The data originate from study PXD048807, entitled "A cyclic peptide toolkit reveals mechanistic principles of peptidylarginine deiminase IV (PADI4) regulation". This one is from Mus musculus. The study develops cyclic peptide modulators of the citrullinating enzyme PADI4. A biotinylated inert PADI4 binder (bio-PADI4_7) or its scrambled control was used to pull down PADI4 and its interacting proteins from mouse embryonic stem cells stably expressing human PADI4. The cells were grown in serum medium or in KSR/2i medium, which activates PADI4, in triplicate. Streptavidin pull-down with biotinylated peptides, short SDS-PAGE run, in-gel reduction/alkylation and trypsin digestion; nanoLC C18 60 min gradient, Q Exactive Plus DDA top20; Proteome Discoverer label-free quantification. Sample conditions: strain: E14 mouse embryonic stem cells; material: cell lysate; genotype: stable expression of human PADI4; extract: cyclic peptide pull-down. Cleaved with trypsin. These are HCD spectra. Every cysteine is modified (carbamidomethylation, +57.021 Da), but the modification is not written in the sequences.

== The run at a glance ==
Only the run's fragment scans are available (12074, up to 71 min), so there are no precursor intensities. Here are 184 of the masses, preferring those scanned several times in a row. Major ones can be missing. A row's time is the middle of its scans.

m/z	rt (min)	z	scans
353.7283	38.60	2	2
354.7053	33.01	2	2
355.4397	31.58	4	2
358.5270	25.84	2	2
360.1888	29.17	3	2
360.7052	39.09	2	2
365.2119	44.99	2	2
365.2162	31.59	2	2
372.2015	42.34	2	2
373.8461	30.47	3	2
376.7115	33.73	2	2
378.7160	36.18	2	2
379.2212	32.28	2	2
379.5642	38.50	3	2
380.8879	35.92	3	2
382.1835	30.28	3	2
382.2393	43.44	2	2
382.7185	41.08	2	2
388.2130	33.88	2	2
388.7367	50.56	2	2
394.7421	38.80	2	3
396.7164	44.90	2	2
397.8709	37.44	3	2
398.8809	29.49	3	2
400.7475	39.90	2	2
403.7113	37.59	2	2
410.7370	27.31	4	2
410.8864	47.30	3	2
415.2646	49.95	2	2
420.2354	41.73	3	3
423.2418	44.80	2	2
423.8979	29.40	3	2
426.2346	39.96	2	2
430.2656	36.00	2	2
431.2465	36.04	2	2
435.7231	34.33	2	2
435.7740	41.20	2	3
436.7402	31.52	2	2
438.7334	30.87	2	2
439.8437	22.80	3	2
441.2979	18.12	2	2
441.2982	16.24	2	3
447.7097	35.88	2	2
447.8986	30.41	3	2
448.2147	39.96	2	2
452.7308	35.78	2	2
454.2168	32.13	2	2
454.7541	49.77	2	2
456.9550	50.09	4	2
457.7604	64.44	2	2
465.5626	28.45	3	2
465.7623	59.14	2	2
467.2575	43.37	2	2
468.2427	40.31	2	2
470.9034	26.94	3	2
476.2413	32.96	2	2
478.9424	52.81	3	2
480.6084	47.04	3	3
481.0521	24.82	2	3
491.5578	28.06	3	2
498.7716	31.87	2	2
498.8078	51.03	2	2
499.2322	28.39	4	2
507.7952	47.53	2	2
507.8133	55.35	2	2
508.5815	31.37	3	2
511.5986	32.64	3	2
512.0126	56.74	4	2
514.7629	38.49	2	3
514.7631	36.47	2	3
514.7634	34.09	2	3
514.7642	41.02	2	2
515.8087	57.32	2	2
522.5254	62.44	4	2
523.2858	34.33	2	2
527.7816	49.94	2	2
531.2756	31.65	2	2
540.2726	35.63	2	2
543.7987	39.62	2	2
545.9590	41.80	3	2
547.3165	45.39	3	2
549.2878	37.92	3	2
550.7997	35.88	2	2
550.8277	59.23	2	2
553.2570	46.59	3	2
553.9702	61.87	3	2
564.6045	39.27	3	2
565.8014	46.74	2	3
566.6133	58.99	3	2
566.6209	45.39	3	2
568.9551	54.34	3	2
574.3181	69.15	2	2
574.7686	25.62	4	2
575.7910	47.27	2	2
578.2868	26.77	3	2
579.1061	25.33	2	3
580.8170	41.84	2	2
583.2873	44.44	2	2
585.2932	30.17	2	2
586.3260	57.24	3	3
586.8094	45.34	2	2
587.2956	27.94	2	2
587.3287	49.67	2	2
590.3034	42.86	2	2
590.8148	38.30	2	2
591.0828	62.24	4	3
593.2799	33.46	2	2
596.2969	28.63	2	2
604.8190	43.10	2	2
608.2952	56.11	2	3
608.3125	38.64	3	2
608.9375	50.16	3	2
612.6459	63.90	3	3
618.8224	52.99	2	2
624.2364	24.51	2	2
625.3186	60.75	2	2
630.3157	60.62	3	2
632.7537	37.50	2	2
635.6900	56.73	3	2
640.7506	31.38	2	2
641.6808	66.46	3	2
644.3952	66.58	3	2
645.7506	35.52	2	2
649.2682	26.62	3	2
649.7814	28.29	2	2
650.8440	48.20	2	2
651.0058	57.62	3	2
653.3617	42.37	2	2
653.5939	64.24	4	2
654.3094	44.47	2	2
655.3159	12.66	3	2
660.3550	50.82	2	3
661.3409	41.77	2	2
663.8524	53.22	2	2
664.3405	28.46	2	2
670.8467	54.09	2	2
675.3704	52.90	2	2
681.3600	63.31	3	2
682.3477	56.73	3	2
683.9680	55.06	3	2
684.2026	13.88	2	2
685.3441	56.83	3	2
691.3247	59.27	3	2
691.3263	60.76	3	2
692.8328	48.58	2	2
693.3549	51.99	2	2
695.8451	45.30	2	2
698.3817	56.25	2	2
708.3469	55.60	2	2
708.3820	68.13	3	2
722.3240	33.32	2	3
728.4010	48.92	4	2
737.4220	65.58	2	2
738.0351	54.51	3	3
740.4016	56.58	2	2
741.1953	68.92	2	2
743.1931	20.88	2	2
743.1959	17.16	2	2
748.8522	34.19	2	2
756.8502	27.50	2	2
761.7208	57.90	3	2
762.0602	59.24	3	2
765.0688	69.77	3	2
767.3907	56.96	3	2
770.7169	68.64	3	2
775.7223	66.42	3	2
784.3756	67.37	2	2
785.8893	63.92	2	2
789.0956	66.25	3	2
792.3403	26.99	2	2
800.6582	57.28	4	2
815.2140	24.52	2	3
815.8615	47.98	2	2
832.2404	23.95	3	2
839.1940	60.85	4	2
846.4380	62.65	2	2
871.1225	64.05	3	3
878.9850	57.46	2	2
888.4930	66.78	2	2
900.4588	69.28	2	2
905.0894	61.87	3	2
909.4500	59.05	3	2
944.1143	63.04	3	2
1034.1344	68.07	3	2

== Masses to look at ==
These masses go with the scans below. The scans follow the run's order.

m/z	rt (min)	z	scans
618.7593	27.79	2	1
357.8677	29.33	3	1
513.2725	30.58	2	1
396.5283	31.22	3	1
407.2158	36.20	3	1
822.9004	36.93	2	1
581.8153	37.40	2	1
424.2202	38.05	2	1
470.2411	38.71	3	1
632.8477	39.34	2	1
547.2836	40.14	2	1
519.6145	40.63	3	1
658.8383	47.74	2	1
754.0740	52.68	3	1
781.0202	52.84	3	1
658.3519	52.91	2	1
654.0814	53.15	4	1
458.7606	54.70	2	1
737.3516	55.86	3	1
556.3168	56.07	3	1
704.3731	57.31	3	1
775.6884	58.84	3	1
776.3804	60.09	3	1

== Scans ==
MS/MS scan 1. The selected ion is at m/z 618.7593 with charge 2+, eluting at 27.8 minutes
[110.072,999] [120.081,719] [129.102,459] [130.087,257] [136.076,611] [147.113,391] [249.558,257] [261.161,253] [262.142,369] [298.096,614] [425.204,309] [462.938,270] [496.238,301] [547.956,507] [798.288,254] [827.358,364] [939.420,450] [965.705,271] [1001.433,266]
Putative peptide: HCCPSVAYDK
Confidence in the match: secure
Ions assigned: 147.113 y1 | 262.142 y2 | 425.204 y3 | 496.238 y4 | 939.420 y8 | 298.096 b2 | 129.102 y1-18 | 130.087 y1-17 | 110.072 Imm-H | 136.076 Imm-Y

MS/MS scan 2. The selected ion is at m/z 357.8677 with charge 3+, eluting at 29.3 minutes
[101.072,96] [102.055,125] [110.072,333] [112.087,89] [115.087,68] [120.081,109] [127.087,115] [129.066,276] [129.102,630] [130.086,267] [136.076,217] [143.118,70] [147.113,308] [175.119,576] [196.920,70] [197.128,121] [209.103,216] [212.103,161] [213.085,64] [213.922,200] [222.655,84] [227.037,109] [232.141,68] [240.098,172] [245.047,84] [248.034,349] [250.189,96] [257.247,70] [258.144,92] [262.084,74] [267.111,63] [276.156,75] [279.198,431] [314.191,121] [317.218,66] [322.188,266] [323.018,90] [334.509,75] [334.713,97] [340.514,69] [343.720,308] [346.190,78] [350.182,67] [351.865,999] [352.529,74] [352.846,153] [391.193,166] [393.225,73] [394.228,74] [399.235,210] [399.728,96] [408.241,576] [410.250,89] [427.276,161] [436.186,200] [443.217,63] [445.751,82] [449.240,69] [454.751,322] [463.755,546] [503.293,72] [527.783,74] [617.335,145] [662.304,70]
Putative peptide: QQEEILRR
Confidence in the match: secure
Ions assigned: 175.119 y1 | 222.655 y3^2+ | 279.198 y4^2+ | 343.720 y5^2+ | 408.241 y6^2+ | 449.240 b7^2+ | 314.191 y2-17 | 427.276 y3-17 | 334.713 y5-18^2+ | 399.235 y6-18^2+ | 399.728 y6-17^2+ | 463.755 y7-17^2+ | 240.098 b2-17 | 101.072 a1 | 351.865 precursor-18^3+ | 102.055 Imm-E | 112.087 Imm-R-17

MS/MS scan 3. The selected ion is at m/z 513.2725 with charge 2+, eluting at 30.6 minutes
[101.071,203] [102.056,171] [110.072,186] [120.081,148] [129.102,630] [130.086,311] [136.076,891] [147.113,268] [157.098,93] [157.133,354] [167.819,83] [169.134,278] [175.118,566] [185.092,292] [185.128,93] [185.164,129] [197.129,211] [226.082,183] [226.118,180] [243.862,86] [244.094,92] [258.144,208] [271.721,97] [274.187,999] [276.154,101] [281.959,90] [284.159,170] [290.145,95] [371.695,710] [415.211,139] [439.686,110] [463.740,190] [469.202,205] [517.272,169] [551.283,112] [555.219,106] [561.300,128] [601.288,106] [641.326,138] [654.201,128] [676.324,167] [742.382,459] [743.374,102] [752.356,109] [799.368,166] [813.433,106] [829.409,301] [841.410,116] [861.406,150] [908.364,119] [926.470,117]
Putative peptide: VPSPQGADVR
Confidence in the match: secure
Ions assigned: 175.118 y1 | 274.187 y2 | 517.272 y5 | 742.382 y7 | 371.695 y7^2+ | 829.409 y8 | 415.211 y8^2+ | 926.470 y9 | 463.740 y9^2+ | 197.129 b2 | 284.159 b3 | 752.356 b8 | 169.134 a2 | 244.094 GAD internal | 469.202 PQGAD internal | 101.071 Imm-Q

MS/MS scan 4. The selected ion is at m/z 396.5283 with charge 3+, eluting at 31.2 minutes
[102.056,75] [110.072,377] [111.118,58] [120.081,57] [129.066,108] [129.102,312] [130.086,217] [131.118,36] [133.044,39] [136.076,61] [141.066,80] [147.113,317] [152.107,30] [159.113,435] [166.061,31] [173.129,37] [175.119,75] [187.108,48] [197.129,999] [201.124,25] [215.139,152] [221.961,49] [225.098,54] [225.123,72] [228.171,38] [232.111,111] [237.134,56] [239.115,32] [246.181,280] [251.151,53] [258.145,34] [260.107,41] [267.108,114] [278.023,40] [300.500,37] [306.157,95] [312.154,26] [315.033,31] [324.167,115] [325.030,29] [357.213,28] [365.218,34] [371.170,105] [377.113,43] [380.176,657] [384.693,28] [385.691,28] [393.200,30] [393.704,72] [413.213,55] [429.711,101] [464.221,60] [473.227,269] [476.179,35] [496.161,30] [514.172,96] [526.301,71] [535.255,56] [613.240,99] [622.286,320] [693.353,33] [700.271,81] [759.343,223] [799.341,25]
Putative peptide: ELSVHSCEVK
Confidence in the match: secure
Ions assigned: 147.113 y1 | 246.181 y2 | 535.255 y4 | 622.286 y5 | 759.343 y6 | 380.176 y6^2+ | 429.711 y7^2+ | 473.227 y8^2+ | 129.102 y1-18 | 130.086 y1-17 | 228.171 y2-18 | 357.213 y3-18 | 371.170 y6-18^2+ | 464.221 y8-18^2+ | 225.123 b2-18 | 312.154 b3-18 | 102.056 a1 | 215.139 a2 | 159.113 SV-28 internal | 173.129 LS-28 internal | 187.108 SV internal | 201.124 LS internal | 225.098 HS internal | 237.134 VH internal | 306.157 SVH-18 internal | 324.167 SVH internal | 377.113 SCE internal | 476.179 SCEV internal | 514.172 HSCE internal | 110.072 Imm-H | 133.044 Imm-C(cam)

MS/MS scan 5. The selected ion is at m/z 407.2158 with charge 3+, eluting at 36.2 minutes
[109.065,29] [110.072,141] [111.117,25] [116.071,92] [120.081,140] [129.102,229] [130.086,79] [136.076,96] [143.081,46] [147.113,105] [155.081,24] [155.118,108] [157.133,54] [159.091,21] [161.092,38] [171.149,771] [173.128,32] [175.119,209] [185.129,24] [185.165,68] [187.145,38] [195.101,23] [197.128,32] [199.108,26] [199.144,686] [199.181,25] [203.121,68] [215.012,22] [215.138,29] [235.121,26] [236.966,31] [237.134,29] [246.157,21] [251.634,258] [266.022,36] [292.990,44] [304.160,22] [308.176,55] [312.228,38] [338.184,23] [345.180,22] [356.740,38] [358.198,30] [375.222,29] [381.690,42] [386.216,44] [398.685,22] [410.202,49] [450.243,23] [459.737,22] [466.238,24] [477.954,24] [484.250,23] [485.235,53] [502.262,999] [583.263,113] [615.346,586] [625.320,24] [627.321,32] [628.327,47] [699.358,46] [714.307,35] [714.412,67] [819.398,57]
Putative peptide: KLEMLSQENK
Confidence in the match: uncertain
Ions assigned: 147.113 y1 | 502.262 b4 | 251.634 b4^2+ | 615.346 b5 | 308.176 b5^2+ | 130.086 y1-17 | 484.250 b4-18 | 485.235 b4-17

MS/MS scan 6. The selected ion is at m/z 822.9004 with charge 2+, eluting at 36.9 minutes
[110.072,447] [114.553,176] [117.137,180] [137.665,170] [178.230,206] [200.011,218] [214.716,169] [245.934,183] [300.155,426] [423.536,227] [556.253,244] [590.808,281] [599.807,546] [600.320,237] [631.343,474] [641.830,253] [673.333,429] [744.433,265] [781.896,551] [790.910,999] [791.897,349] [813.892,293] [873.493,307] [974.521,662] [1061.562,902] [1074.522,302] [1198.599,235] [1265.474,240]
Putative peptide: LADM(ox)HSTEISLQQR
Confidence in the match: secure
Ions assigned: 631.343 y5 | 744.433 y6 | 873.493 y7 | 974.521 y8 | 1061.562 y9 | 1198.599 y10 | 599.807 y10^2+ | 673.333 y11^2+ | 300.155 b3 | 590.808 y10-18^2+ | 813.892 precursor-18^2+ | 110.072 Imm-H

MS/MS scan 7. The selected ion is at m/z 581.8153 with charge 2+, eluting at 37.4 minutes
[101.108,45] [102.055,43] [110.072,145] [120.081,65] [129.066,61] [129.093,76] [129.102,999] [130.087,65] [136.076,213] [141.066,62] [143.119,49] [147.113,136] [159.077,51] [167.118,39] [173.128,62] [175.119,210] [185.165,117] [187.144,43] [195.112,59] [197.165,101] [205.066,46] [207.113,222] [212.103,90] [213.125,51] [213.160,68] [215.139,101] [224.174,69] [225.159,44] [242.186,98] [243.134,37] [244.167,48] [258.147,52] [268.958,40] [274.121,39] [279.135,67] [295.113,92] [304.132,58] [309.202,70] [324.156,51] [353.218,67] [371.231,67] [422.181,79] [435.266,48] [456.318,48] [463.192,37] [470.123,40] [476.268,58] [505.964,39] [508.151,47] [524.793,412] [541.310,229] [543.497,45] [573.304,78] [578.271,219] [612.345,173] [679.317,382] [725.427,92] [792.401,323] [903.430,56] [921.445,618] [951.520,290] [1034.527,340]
Putative peptide: KLEITGVSCR
Confidence in the match: secure
Ions assigned: 175.119 y1 | 422.181 y3 | 578.271 y5 | 679.317 y6 | 792.401 y7 | 921.445 y8 | 1034.527 y9 | 242.186 b2 | 371.231 b3 | 903.430 y8-18 | 224.174 b2-18 | 225.159 b2-17 | 353.218 b3-18 | 101.108 a1 | 573.304 precursor-17^2+ | 258.147 TGV internal | 102.055 Imm-E

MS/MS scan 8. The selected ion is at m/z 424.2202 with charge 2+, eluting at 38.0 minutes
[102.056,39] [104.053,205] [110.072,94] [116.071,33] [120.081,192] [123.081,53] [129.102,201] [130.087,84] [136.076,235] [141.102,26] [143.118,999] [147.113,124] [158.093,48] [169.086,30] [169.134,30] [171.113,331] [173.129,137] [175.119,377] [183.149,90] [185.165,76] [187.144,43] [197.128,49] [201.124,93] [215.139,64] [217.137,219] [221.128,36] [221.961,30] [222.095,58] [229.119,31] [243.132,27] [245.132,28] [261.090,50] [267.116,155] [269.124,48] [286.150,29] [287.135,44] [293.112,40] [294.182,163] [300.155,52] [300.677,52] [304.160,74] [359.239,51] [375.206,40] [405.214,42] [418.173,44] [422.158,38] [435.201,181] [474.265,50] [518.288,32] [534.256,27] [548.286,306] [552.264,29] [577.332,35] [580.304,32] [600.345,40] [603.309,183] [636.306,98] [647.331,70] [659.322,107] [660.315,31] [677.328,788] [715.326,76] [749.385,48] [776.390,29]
Putative peptide: AVELMER
Confidence in the match: secure
Ions assigned: 175.119 y1 | 304.160 y2 | 435.201 y3 | 548.286 y4 | 677.328 y5 | 776.390 y6 | 171.113 b2 | 300.155 b3 | 158.093 y1-17 | 286.150 y2-18 | 287.135 y2-17 | 418.173 y3-17 | 659.322 y5-18 | 143.118 a2 | 201.124 VE-28 internal | 215.139 EL-28 internal | 217.137 LM-28 internal | 229.119 VE internal | 243.132 EL internal | 245.132 LM internal | 261.090 ME internal | 102.056 Imm-E | 104.053 Imm-M

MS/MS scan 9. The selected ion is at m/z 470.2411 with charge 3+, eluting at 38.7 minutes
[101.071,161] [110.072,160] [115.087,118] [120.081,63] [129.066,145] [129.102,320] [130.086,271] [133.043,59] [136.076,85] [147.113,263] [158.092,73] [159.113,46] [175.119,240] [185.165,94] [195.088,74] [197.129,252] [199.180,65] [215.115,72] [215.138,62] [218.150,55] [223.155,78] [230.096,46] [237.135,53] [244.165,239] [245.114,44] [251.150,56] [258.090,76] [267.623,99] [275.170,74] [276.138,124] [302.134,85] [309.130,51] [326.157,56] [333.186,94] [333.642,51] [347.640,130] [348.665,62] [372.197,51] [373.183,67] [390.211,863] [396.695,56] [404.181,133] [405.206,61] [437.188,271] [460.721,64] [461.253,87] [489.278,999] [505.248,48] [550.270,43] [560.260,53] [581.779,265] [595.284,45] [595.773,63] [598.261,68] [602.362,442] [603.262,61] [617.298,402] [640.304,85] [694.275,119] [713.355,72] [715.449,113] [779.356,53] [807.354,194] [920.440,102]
Putative peptide: GHNQPCLLVGTGR
Confidence in the match: secure
Ions assigned: 175.119 y1 | 333.186 y3 | 390.211 y4 | 489.278 y5 | 602.362 y6 | 715.449 y7 | 195.088 b2 | 309.130 b3 | 437.188 b4 | 267.623 b5^2+ | 694.275 b6 | 347.640 b6^2+ | 807.354 b7 | 404.181 b7^2+ | 920.440 b8 | 460.721 b8^2+ | 158.092 y1-17 | 215.115 y2-17 | 372.197 y4-18 | 373.183 y4-17 | 779.356 a7 | 230.096 PC-28 internal | 258.090 PC internal | 101.071 Imm-Q | 110.072 Imm-H | 133.043 Imm-C(cam)

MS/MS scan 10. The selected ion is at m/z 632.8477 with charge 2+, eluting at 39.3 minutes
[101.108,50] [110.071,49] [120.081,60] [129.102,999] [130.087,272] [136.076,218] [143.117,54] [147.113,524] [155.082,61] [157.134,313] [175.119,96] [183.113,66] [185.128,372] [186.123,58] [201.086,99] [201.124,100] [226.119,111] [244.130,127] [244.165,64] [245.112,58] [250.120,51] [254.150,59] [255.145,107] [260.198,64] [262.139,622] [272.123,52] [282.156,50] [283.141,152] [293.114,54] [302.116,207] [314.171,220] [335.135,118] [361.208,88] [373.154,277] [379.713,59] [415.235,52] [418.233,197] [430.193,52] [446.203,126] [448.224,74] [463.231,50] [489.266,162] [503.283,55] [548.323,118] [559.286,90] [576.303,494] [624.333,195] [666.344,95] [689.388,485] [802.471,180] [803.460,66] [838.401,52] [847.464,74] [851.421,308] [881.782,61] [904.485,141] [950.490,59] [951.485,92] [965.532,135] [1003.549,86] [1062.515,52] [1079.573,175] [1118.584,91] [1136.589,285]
Putative peptide: KGNYILSAGVDK
Confidence in the match: secure
Ions assigned: 147.113 y1 | 262.139 y2 | 361.208 y3 | 418.233 y4 | 489.266 y5 | 802.471 y8 | 965.532 y9 | 1079.573 y10 | 1136.589 y11 | 186.123 b2 | 463.231 b4 | 576.303 b5 | 689.388 b6 | 847.464 b8 | 904.485 b9 | 1003.549 b10 | 1118.584 b11 | 129.102 y1-18 | 130.087 y1-17 | 244.130 y2-18 | 245.112 y2-17 | 282.156 b3-18 | 283.141 b3-17 | 446.203 b4-17 | 559.286 b5-17 | 379.713 b7-18^2+ | 415.235 b8-18^2+ | 101.108 a1 | 624.333 precursor-17^2+ | 183.113 LS-18 internal | 201.124 LS internal | 272.123 GVD internal | 335.135 GNY internal | 136.076 Imm-Y
Another precursor seems to contribute: LAEVGQYEQVK, 2+, precursor 632.33. Ions: 185.128 b2 | 314.171 b3 | 503.283 y4 | 666.344 y5 | 851.421 y7 | 950.490 y8

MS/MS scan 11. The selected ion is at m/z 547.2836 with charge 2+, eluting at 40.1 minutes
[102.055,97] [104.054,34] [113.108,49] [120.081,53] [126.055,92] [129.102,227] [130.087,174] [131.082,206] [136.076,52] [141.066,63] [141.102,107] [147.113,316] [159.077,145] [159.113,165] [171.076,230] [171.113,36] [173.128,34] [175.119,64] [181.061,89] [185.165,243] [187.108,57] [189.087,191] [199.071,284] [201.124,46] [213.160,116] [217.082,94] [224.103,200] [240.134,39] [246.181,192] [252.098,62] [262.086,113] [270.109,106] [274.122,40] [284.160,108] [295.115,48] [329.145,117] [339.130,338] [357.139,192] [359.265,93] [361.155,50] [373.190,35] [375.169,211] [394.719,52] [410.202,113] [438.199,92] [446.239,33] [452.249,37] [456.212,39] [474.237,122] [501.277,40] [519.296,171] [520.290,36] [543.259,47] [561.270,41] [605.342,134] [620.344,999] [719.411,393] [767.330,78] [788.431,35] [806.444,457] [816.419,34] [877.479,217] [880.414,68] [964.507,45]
Putative peptide: TDASSSTLRR
Confidence in the match: probable
Ions assigned: 175.119 y1 | 719.411 y6 | 806.444 y7 | 877.479 y8 | 217.082 b2 | 788.431 y7-18 | 394.719 y7-18^2+ | 199.071 b2-18 | 270.109 b3-18 | 357.139 b4-18 | 189.087 a2

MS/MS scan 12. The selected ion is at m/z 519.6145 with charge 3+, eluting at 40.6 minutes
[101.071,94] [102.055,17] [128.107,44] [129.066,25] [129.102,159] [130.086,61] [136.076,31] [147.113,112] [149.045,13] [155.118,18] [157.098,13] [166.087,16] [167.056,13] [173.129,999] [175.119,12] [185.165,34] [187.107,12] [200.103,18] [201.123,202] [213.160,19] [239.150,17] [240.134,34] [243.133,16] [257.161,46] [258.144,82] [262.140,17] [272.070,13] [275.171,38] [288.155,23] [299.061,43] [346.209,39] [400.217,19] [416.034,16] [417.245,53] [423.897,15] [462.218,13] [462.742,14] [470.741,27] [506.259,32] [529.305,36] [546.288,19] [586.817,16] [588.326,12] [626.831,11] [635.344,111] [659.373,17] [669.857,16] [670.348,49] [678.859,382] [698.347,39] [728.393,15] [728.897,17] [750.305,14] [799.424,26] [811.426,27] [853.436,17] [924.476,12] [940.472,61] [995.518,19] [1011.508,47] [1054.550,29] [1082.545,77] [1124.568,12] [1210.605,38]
Putative peptide: TVSPDRLELEAAQK
Confidence in the match: secure
Ions assigned: 147.113 y1 | 275.171 y2 | 346.209 y3 | 417.245 y4 | 546.288 y5 | 659.373 y6 | 529.305 y9^2+ | 586.817 y10^2+ | 635.344 y11^2+ | 423.897 y11^3+ | 678.859 y12^2+ | 728.393 y13^2+ | 201.123 b2 | 288.155 b3 | 129.102 y1-18 | 130.086 y1-17 | 257.161 y2-18 | 258.144 y2-17 | 400.217 y4-17 | 626.831 y11-17^2+ | 669.857 y12-18^2+ | 670.348 y12-17^2+ | 173.129 a2 | 187.107 VS internal | 200.103 AQ internal | 243.133 LE internal | 101.071 Imm-Q | 102.055 Imm-E | 728.897 y13^2+ iso1

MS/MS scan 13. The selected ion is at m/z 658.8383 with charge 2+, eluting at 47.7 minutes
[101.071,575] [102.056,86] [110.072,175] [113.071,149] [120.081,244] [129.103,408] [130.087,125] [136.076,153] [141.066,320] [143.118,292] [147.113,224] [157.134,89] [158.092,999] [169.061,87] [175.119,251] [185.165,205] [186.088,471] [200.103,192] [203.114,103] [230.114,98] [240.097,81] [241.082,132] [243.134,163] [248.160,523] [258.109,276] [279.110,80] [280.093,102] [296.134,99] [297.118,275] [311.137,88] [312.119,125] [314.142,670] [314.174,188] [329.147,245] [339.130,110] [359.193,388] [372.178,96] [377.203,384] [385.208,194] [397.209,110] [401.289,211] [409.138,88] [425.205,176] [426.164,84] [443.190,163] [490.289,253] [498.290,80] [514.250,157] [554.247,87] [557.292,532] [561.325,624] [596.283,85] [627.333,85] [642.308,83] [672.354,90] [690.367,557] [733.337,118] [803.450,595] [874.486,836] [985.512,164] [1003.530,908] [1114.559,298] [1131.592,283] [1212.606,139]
Putative peptide: NAQEALEAIETK
Confidence in the match: secure
Ions assigned: 147.113 y1 | 248.160 y2 | 377.203 y3 | 490.289 y4 | 561.325 y5 | 690.367 y6 | 803.450 y7 | 874.486 y8 | 1003.530 y9 | 1131.592 y10 | 186.088 b2 | 314.142 b3 | 443.190 b4 | 129.103 y1-18 | 130.087 y1-17 | 359.193 y3-18 | 672.354 y6-18 | 985.512 y9-18 | 1114.559 y10-17 | 557.292 y10-18^2+ | 169.061 b2-17 | 296.134 b3-18 | 297.118 b3-17 | 426.164 b4-17 | 158.092 a2 | 200.103 AQ internal | 230.114 QE-28 internal | 240.097 QE-18 internal | 243.134 LE internal | 258.109 QE internal | 311.137 AQE-18 internal | 314.174 EAL internal | 329.147 AQE internal | 385.208 ALEA internal | 101.071 Imm-Q | 102.056 Imm-E

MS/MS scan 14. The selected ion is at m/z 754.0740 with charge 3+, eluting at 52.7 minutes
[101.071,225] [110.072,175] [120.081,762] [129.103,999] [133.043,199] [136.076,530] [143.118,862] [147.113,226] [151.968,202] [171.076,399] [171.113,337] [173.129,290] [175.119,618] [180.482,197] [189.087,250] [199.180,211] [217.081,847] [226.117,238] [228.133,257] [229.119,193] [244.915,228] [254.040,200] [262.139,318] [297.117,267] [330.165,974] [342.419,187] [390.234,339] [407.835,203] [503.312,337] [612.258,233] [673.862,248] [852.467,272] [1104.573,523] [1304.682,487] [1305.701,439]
Putative peptide: TDILNAQTVSLSNDTIAIKDK
Confidence in the match: probable
Ions assigned: 147.113 y1 | 262.139 y2 | 390.234 y3 | 852.467 y16^2+ | 217.081 b2 | 330.165 b3 | 129.103 y1-18 | 189.087 a2 | 101.071 Imm-Q

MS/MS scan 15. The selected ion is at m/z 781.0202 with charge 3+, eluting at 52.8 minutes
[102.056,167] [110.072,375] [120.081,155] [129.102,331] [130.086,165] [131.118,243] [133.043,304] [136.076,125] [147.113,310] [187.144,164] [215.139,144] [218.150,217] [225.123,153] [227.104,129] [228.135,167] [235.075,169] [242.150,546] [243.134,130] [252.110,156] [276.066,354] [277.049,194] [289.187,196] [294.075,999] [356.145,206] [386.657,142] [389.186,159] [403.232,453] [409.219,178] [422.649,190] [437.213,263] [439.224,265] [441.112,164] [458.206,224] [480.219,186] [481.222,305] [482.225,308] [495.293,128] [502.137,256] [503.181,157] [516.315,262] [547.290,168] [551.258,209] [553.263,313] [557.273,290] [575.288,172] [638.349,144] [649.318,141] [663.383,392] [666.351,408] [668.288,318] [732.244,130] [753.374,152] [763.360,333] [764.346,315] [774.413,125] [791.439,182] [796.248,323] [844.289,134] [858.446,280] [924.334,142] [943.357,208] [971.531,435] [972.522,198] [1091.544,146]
Putative peptide: LQM(ox)SVPGILNPHEIPEEM(ox)CD
Confidence in the match: probable
Ions assigned: 294.075 y2 | 441.112 y3 | 796.248 y6 | 242.150 b2 | 389.186 b3 | 575.288 b5 | 276.066 y2-18 | 225.123 b2-17 | 458.206 b4-18 | 557.273 b5-18 | 547.290 a5 | 356.145 PEE internal | 495.293 PGILN internal | 503.181 PEEM(ox) internal | 102.056 Imm-E | 110.072 Imm-H | 133.043 Imm-C(cam)

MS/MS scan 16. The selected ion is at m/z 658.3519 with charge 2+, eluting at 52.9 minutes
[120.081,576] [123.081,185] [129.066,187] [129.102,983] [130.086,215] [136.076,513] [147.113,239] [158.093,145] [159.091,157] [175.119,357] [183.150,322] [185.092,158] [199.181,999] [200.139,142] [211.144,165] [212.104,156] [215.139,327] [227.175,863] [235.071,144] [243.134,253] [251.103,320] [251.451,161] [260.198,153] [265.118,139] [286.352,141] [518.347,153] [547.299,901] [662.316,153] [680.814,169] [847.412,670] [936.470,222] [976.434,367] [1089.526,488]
Putative peptide: LILEGQDPFQR
Confidence in the match: secure
Ions assigned: 175.119 y1 | 547.299 y4 | 662.316 y5 | 847.412 y7 | 976.434 y8 | 1089.526 y9 | 227.175 b2 | 158.093 y1-17 | 199.181 a2 | 215.139 LE-28 internal | 243.134 LE internal | 120.081 Imm-F

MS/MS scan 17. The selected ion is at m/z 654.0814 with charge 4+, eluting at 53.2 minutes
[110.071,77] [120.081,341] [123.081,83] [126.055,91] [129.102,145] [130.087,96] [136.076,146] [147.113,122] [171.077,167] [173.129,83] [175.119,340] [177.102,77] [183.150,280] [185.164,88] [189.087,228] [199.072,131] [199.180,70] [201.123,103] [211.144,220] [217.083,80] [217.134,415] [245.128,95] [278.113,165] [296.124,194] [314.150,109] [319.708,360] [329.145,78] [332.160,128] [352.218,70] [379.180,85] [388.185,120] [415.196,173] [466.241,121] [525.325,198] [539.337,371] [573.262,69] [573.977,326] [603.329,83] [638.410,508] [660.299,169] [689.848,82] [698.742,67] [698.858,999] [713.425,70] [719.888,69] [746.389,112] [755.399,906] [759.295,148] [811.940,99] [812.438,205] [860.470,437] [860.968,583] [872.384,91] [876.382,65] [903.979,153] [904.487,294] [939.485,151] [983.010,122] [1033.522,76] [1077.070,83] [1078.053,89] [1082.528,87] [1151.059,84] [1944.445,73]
Putative peptide: ESPFSTSASPLLSGSQHFDIPPRR
Confidence in the match: secure
Ions assigned: 175.119 y1 | 525.325 y4 | 638.410 y5 | 319.708 y5^2+ | 698.858 y12^2+ | 466.241 y12^3+ | 755.399 y13^2+ | 811.940 y14^2+ | 860.470 y15^2+ | 573.977 y15^3+ | 903.979 y16^2+ | 983.010 y18^2+ | 217.083 b2 | 689.848 y12-18^2+ | 746.389 y13-18^2+ | 199.072 b2-18 | 296.124 b3-18 | 189.087 a2 | 173.129 LS-28 internal | 183.150 PL-28 internal | 201.123 LS internal | 211.144 PL internal | 217.134 PF-28 internal | 245.128 PF internal | 314.150 SPF-18 internal | 332.160 SPF internal | 110.071 Imm-H | 120.081 Imm-F | 860.968 y15^2+ iso1 | 904.487 y16^2+ iso1

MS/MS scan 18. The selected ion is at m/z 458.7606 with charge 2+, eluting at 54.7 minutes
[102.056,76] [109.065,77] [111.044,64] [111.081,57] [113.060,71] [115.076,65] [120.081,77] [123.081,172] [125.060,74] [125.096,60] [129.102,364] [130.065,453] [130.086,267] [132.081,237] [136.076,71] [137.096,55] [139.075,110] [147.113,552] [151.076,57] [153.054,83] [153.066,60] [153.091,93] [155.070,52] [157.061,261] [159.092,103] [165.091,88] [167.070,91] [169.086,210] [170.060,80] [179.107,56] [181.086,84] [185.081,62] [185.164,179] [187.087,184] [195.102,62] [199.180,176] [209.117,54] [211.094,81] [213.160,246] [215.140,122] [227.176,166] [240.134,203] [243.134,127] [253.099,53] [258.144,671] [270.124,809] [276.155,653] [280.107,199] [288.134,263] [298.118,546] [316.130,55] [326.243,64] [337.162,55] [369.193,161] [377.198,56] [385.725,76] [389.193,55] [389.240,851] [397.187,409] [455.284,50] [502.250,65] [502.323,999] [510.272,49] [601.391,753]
Putative peptide: EWVLLEK
Confidence in the match: secure
Ions assigned: 147.113 y1 | 276.155 y2 | 389.240 y3 | 502.323 y4 | 601.391 y5 | 316.130 b2 | 129.102 y1-18 | 130.086 y1-17 | 258.144 y2-18 | 385.725 y6-17^2+ | 298.118 b2-18 | 397.187 b3-18 | 510.272 b4-18 | 102.056 a1 | 288.134 a2 | 185.164 VL-28 internal | 199.180 LL-28 internal | 213.160 VL internal | 215.140 LE-28 internal | 227.176 LL internal | 243.134 LE internal | 326.243 VLL internal | 455.284 VLLE internal | 159.092 Imm-W

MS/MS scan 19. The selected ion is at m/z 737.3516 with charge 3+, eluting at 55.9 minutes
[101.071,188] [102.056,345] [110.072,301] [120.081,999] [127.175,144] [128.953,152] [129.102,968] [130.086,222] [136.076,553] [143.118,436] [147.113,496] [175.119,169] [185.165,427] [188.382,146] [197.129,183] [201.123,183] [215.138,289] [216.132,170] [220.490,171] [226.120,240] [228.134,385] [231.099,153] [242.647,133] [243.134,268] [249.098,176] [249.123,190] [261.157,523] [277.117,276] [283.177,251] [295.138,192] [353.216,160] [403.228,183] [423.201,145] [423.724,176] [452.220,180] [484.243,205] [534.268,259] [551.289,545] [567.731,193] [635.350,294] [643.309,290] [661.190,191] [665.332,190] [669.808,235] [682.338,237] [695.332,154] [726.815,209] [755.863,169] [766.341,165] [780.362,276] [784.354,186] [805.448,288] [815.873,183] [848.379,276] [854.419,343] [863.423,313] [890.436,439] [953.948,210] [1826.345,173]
Putative peptide: GIGMGNLGPAGM(ox)GM(ox)EGIGFGINK
Confidence in the match: probable
Ions assigned: 147.113 y1 | 261.157 y2 | 216.132 y4^2+ | 635.350 y6 | 805.448 y8 | 403.228 y8^2+ | 643.309 y12^2+ | 755.863 y15^2+ | 784.354 y16^2+ | 228.134 b3 | 129.102 y1-18 | 130.086 y1-17 | 682.338 b8-18 | 780.362 b9-17 | 143.118 a2 | 226.120 GPA internal | 102.056 Imm-E | 120.081 Imm-F

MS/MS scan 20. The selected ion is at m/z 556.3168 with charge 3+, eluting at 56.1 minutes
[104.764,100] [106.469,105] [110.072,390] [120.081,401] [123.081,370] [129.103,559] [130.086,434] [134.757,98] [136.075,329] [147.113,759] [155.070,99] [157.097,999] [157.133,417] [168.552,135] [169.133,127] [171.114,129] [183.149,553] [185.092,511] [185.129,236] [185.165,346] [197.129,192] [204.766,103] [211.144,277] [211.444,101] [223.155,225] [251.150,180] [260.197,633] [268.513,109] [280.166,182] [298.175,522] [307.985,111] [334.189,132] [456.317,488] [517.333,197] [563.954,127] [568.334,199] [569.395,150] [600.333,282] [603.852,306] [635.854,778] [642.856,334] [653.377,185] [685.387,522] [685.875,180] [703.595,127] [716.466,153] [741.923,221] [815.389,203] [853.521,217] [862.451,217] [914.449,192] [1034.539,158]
Putative peptide: SPLVAAM(ox)QHFLPVLK
Confidence in the match: secure
Ions assigned: 147.113 y1 | 260.197 y2 | 456.317 y4 | 569.395 y5 | 716.466 y6 | 853.521 y7 | 600.333 y10^2+ | 635.854 y11^2+ | 685.387 y12^2+ | 741.923 y13^2+ | 185.092 b2 | 298.175 b3 | 129.103 y1-18 | 130.086 y1-17 | 568.334 y10-64^2+ | 603.852 y11-64^2+ | 280.166 b3-18 | 1034.539 b10-64 | 157.097 a2 | 169.133 PV-28 internal | 171.114 VA internal | 183.149 PL-28 internal | 197.129 PV internal | 211.144 PL internal | 110.072 Imm-H | 120.081 Imm-F

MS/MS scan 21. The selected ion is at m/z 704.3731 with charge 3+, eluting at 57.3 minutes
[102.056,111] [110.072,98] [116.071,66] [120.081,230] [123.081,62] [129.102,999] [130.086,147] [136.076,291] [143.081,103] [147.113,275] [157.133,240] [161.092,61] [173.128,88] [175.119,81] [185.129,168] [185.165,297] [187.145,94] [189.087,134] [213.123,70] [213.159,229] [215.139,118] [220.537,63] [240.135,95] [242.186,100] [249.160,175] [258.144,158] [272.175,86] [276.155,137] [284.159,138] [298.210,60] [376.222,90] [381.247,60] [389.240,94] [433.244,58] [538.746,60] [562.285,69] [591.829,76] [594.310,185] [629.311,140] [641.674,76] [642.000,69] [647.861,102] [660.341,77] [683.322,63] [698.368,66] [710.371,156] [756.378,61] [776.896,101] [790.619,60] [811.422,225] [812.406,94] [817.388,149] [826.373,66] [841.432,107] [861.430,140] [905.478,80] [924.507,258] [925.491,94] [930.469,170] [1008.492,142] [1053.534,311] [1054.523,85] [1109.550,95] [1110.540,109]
Putative peptide: STLKEEEIKEITSSFLEK
Confidence in the match: secure
Ions assigned: 147.113 y1 | 276.155 y2 | 389.240 y3 | 710.371 y6 | 811.422 y7 | 924.507 y8 | 1053.534 y9 | 647.861 y11^2+ | 776.896 y13^2+ | 841.432 y14^2+ | 905.478 y15^2+ | 189.087 b2 | 817.388 b7 | 930.469 b8 | 594.310 b10^2+ | 129.102 y1-18 | 130.086 y1-17 | 258.144 y2-18 | 284.159 b3-18 | 161.092 a2 | 698.368 precursor-18^3+ | 102.056 Imm-E | 120.081 Imm-F

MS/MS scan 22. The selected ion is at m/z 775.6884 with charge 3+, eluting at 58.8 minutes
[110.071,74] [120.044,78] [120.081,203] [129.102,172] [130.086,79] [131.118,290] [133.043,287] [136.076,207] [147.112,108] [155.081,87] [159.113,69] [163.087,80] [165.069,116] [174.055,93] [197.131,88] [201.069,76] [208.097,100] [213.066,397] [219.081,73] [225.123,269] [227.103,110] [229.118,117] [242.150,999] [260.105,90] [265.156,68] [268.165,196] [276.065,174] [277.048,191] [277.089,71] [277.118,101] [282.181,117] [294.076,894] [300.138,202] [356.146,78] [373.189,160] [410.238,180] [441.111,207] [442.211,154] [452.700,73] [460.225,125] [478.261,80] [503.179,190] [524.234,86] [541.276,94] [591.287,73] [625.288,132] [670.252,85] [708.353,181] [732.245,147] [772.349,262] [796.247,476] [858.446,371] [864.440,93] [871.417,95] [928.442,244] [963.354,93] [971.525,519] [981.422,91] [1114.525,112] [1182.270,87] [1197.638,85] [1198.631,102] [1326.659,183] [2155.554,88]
Against scan 15, this peptide measures about 16.00 Da lighter. Recurring here: scan 15's b2, y2, y3 and y6. Moved by the same mass: scan 15's b3 to 373.189.
Putative peptide: LQMSVPGILNPHEIPEEM(ox)CD
Confidence in the match: probable
Ions assigned: 294.076 y2 | 441.111 y3 | 796.247 y6 | 242.150 b2 | 373.189 b3 | 460.225 b4 | 276.065 y2-18 | 225.123 b2-17 | 442.211 b4-18 | 541.276 b5-18 | 268.165 PGI internal | 356.146 PEE internal | 503.179 PEEM(ox) internal | 110.071 Imm-H | 133.043 Imm-C(cam)

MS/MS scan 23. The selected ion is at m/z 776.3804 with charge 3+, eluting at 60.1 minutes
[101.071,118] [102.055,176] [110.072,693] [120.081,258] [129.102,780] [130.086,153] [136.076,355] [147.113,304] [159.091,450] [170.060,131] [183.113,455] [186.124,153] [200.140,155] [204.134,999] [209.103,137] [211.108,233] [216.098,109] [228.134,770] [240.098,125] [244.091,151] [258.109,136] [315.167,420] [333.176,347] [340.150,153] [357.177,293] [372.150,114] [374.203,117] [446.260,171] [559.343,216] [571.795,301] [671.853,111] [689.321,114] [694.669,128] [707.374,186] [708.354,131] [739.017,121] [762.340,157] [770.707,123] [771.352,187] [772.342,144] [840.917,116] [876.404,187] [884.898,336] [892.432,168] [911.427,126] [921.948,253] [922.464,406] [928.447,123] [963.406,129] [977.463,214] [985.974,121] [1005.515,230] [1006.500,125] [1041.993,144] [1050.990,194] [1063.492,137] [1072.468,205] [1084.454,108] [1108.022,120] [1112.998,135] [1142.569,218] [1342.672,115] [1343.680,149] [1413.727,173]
Putative peptide: LNEQYEHASIHLW(diox)DLLEGK
Confidence in the match: probable
Ions assigned: 147.113 y1 | 204.134 y2 | 333.176 y3 | 446.260 y4 | 559.343 y5 | 892.432 y7 | 1005.515 y8 | 1142.569 y9 | 571.795 y9^2+ | 671.853 y11^2+ | 1413.727 y12 | 707.374 y12^2+ | 921.948 y15^2+ | 985.974 y16^2+ | 228.134 b2 | 357.177 b3 | 1072.468 b9 | 884.898 b14^2+ | 129.102 y1-18 | 130.086 y1-17 | 186.124 y2-18 | 315.167 y3-18 | 977.463 y16-17^2+ | 1041.993 y17-17^2+ | 211.108 b2-17 | 340.150 b3-17 | 200.140 a2 | 770.707 precursor-17^3+ | 209.103 HA internal | 216.098 NE-28 internal | 240.098 EQ-18 internal | 244.091 NE internal | 258.109 EQ internal | 372.150 NEQ internal | 101.071 Imm-Q | 102.055 Imm-E | 110.072 Imm-H | 136.076 Imm-Y | 159.091 Imm-W

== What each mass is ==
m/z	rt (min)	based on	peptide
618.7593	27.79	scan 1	HCCPSVAYDK
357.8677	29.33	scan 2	QQEEILRR
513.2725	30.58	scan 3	VPSPQGADVR
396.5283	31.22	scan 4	ELSVHSCEVK
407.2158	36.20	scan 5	KLEMLSQENK (only a guess)
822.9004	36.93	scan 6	LADM(ox)HSTEISLQQR
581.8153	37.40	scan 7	KLEITGVSCR
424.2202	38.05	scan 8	AVELMER
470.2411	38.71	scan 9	GHNQPCLLVGTGR
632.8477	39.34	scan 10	KGNYILSAGVDK
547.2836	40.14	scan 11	TDASSSTLRR
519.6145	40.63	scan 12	TVSPDRLELEAAQK
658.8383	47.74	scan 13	NAQEALEAIETK
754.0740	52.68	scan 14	TDILNAQTVSLSNDTIAIKDK
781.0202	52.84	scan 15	LQM(ox)SVPGILNPHEIPEEM(ox)CD
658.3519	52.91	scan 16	LILEGQDPFQR
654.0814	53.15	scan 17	ESPFSTSASPLLSGSQHFDIPPRR
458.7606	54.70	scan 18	EWVLLEK
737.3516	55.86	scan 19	GIGMGNLGPAGM(ox)GM(ox)EGIGFGINK
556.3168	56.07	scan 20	SPLVAAM(ox)QHFLPVLK
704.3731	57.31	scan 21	STLKEEEIKEITSSFLEK
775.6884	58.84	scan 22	LQMSVPGILNPHEIPEEM(ox)CD
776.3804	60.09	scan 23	LNEQYEHASIHLW(diox)DLLEGK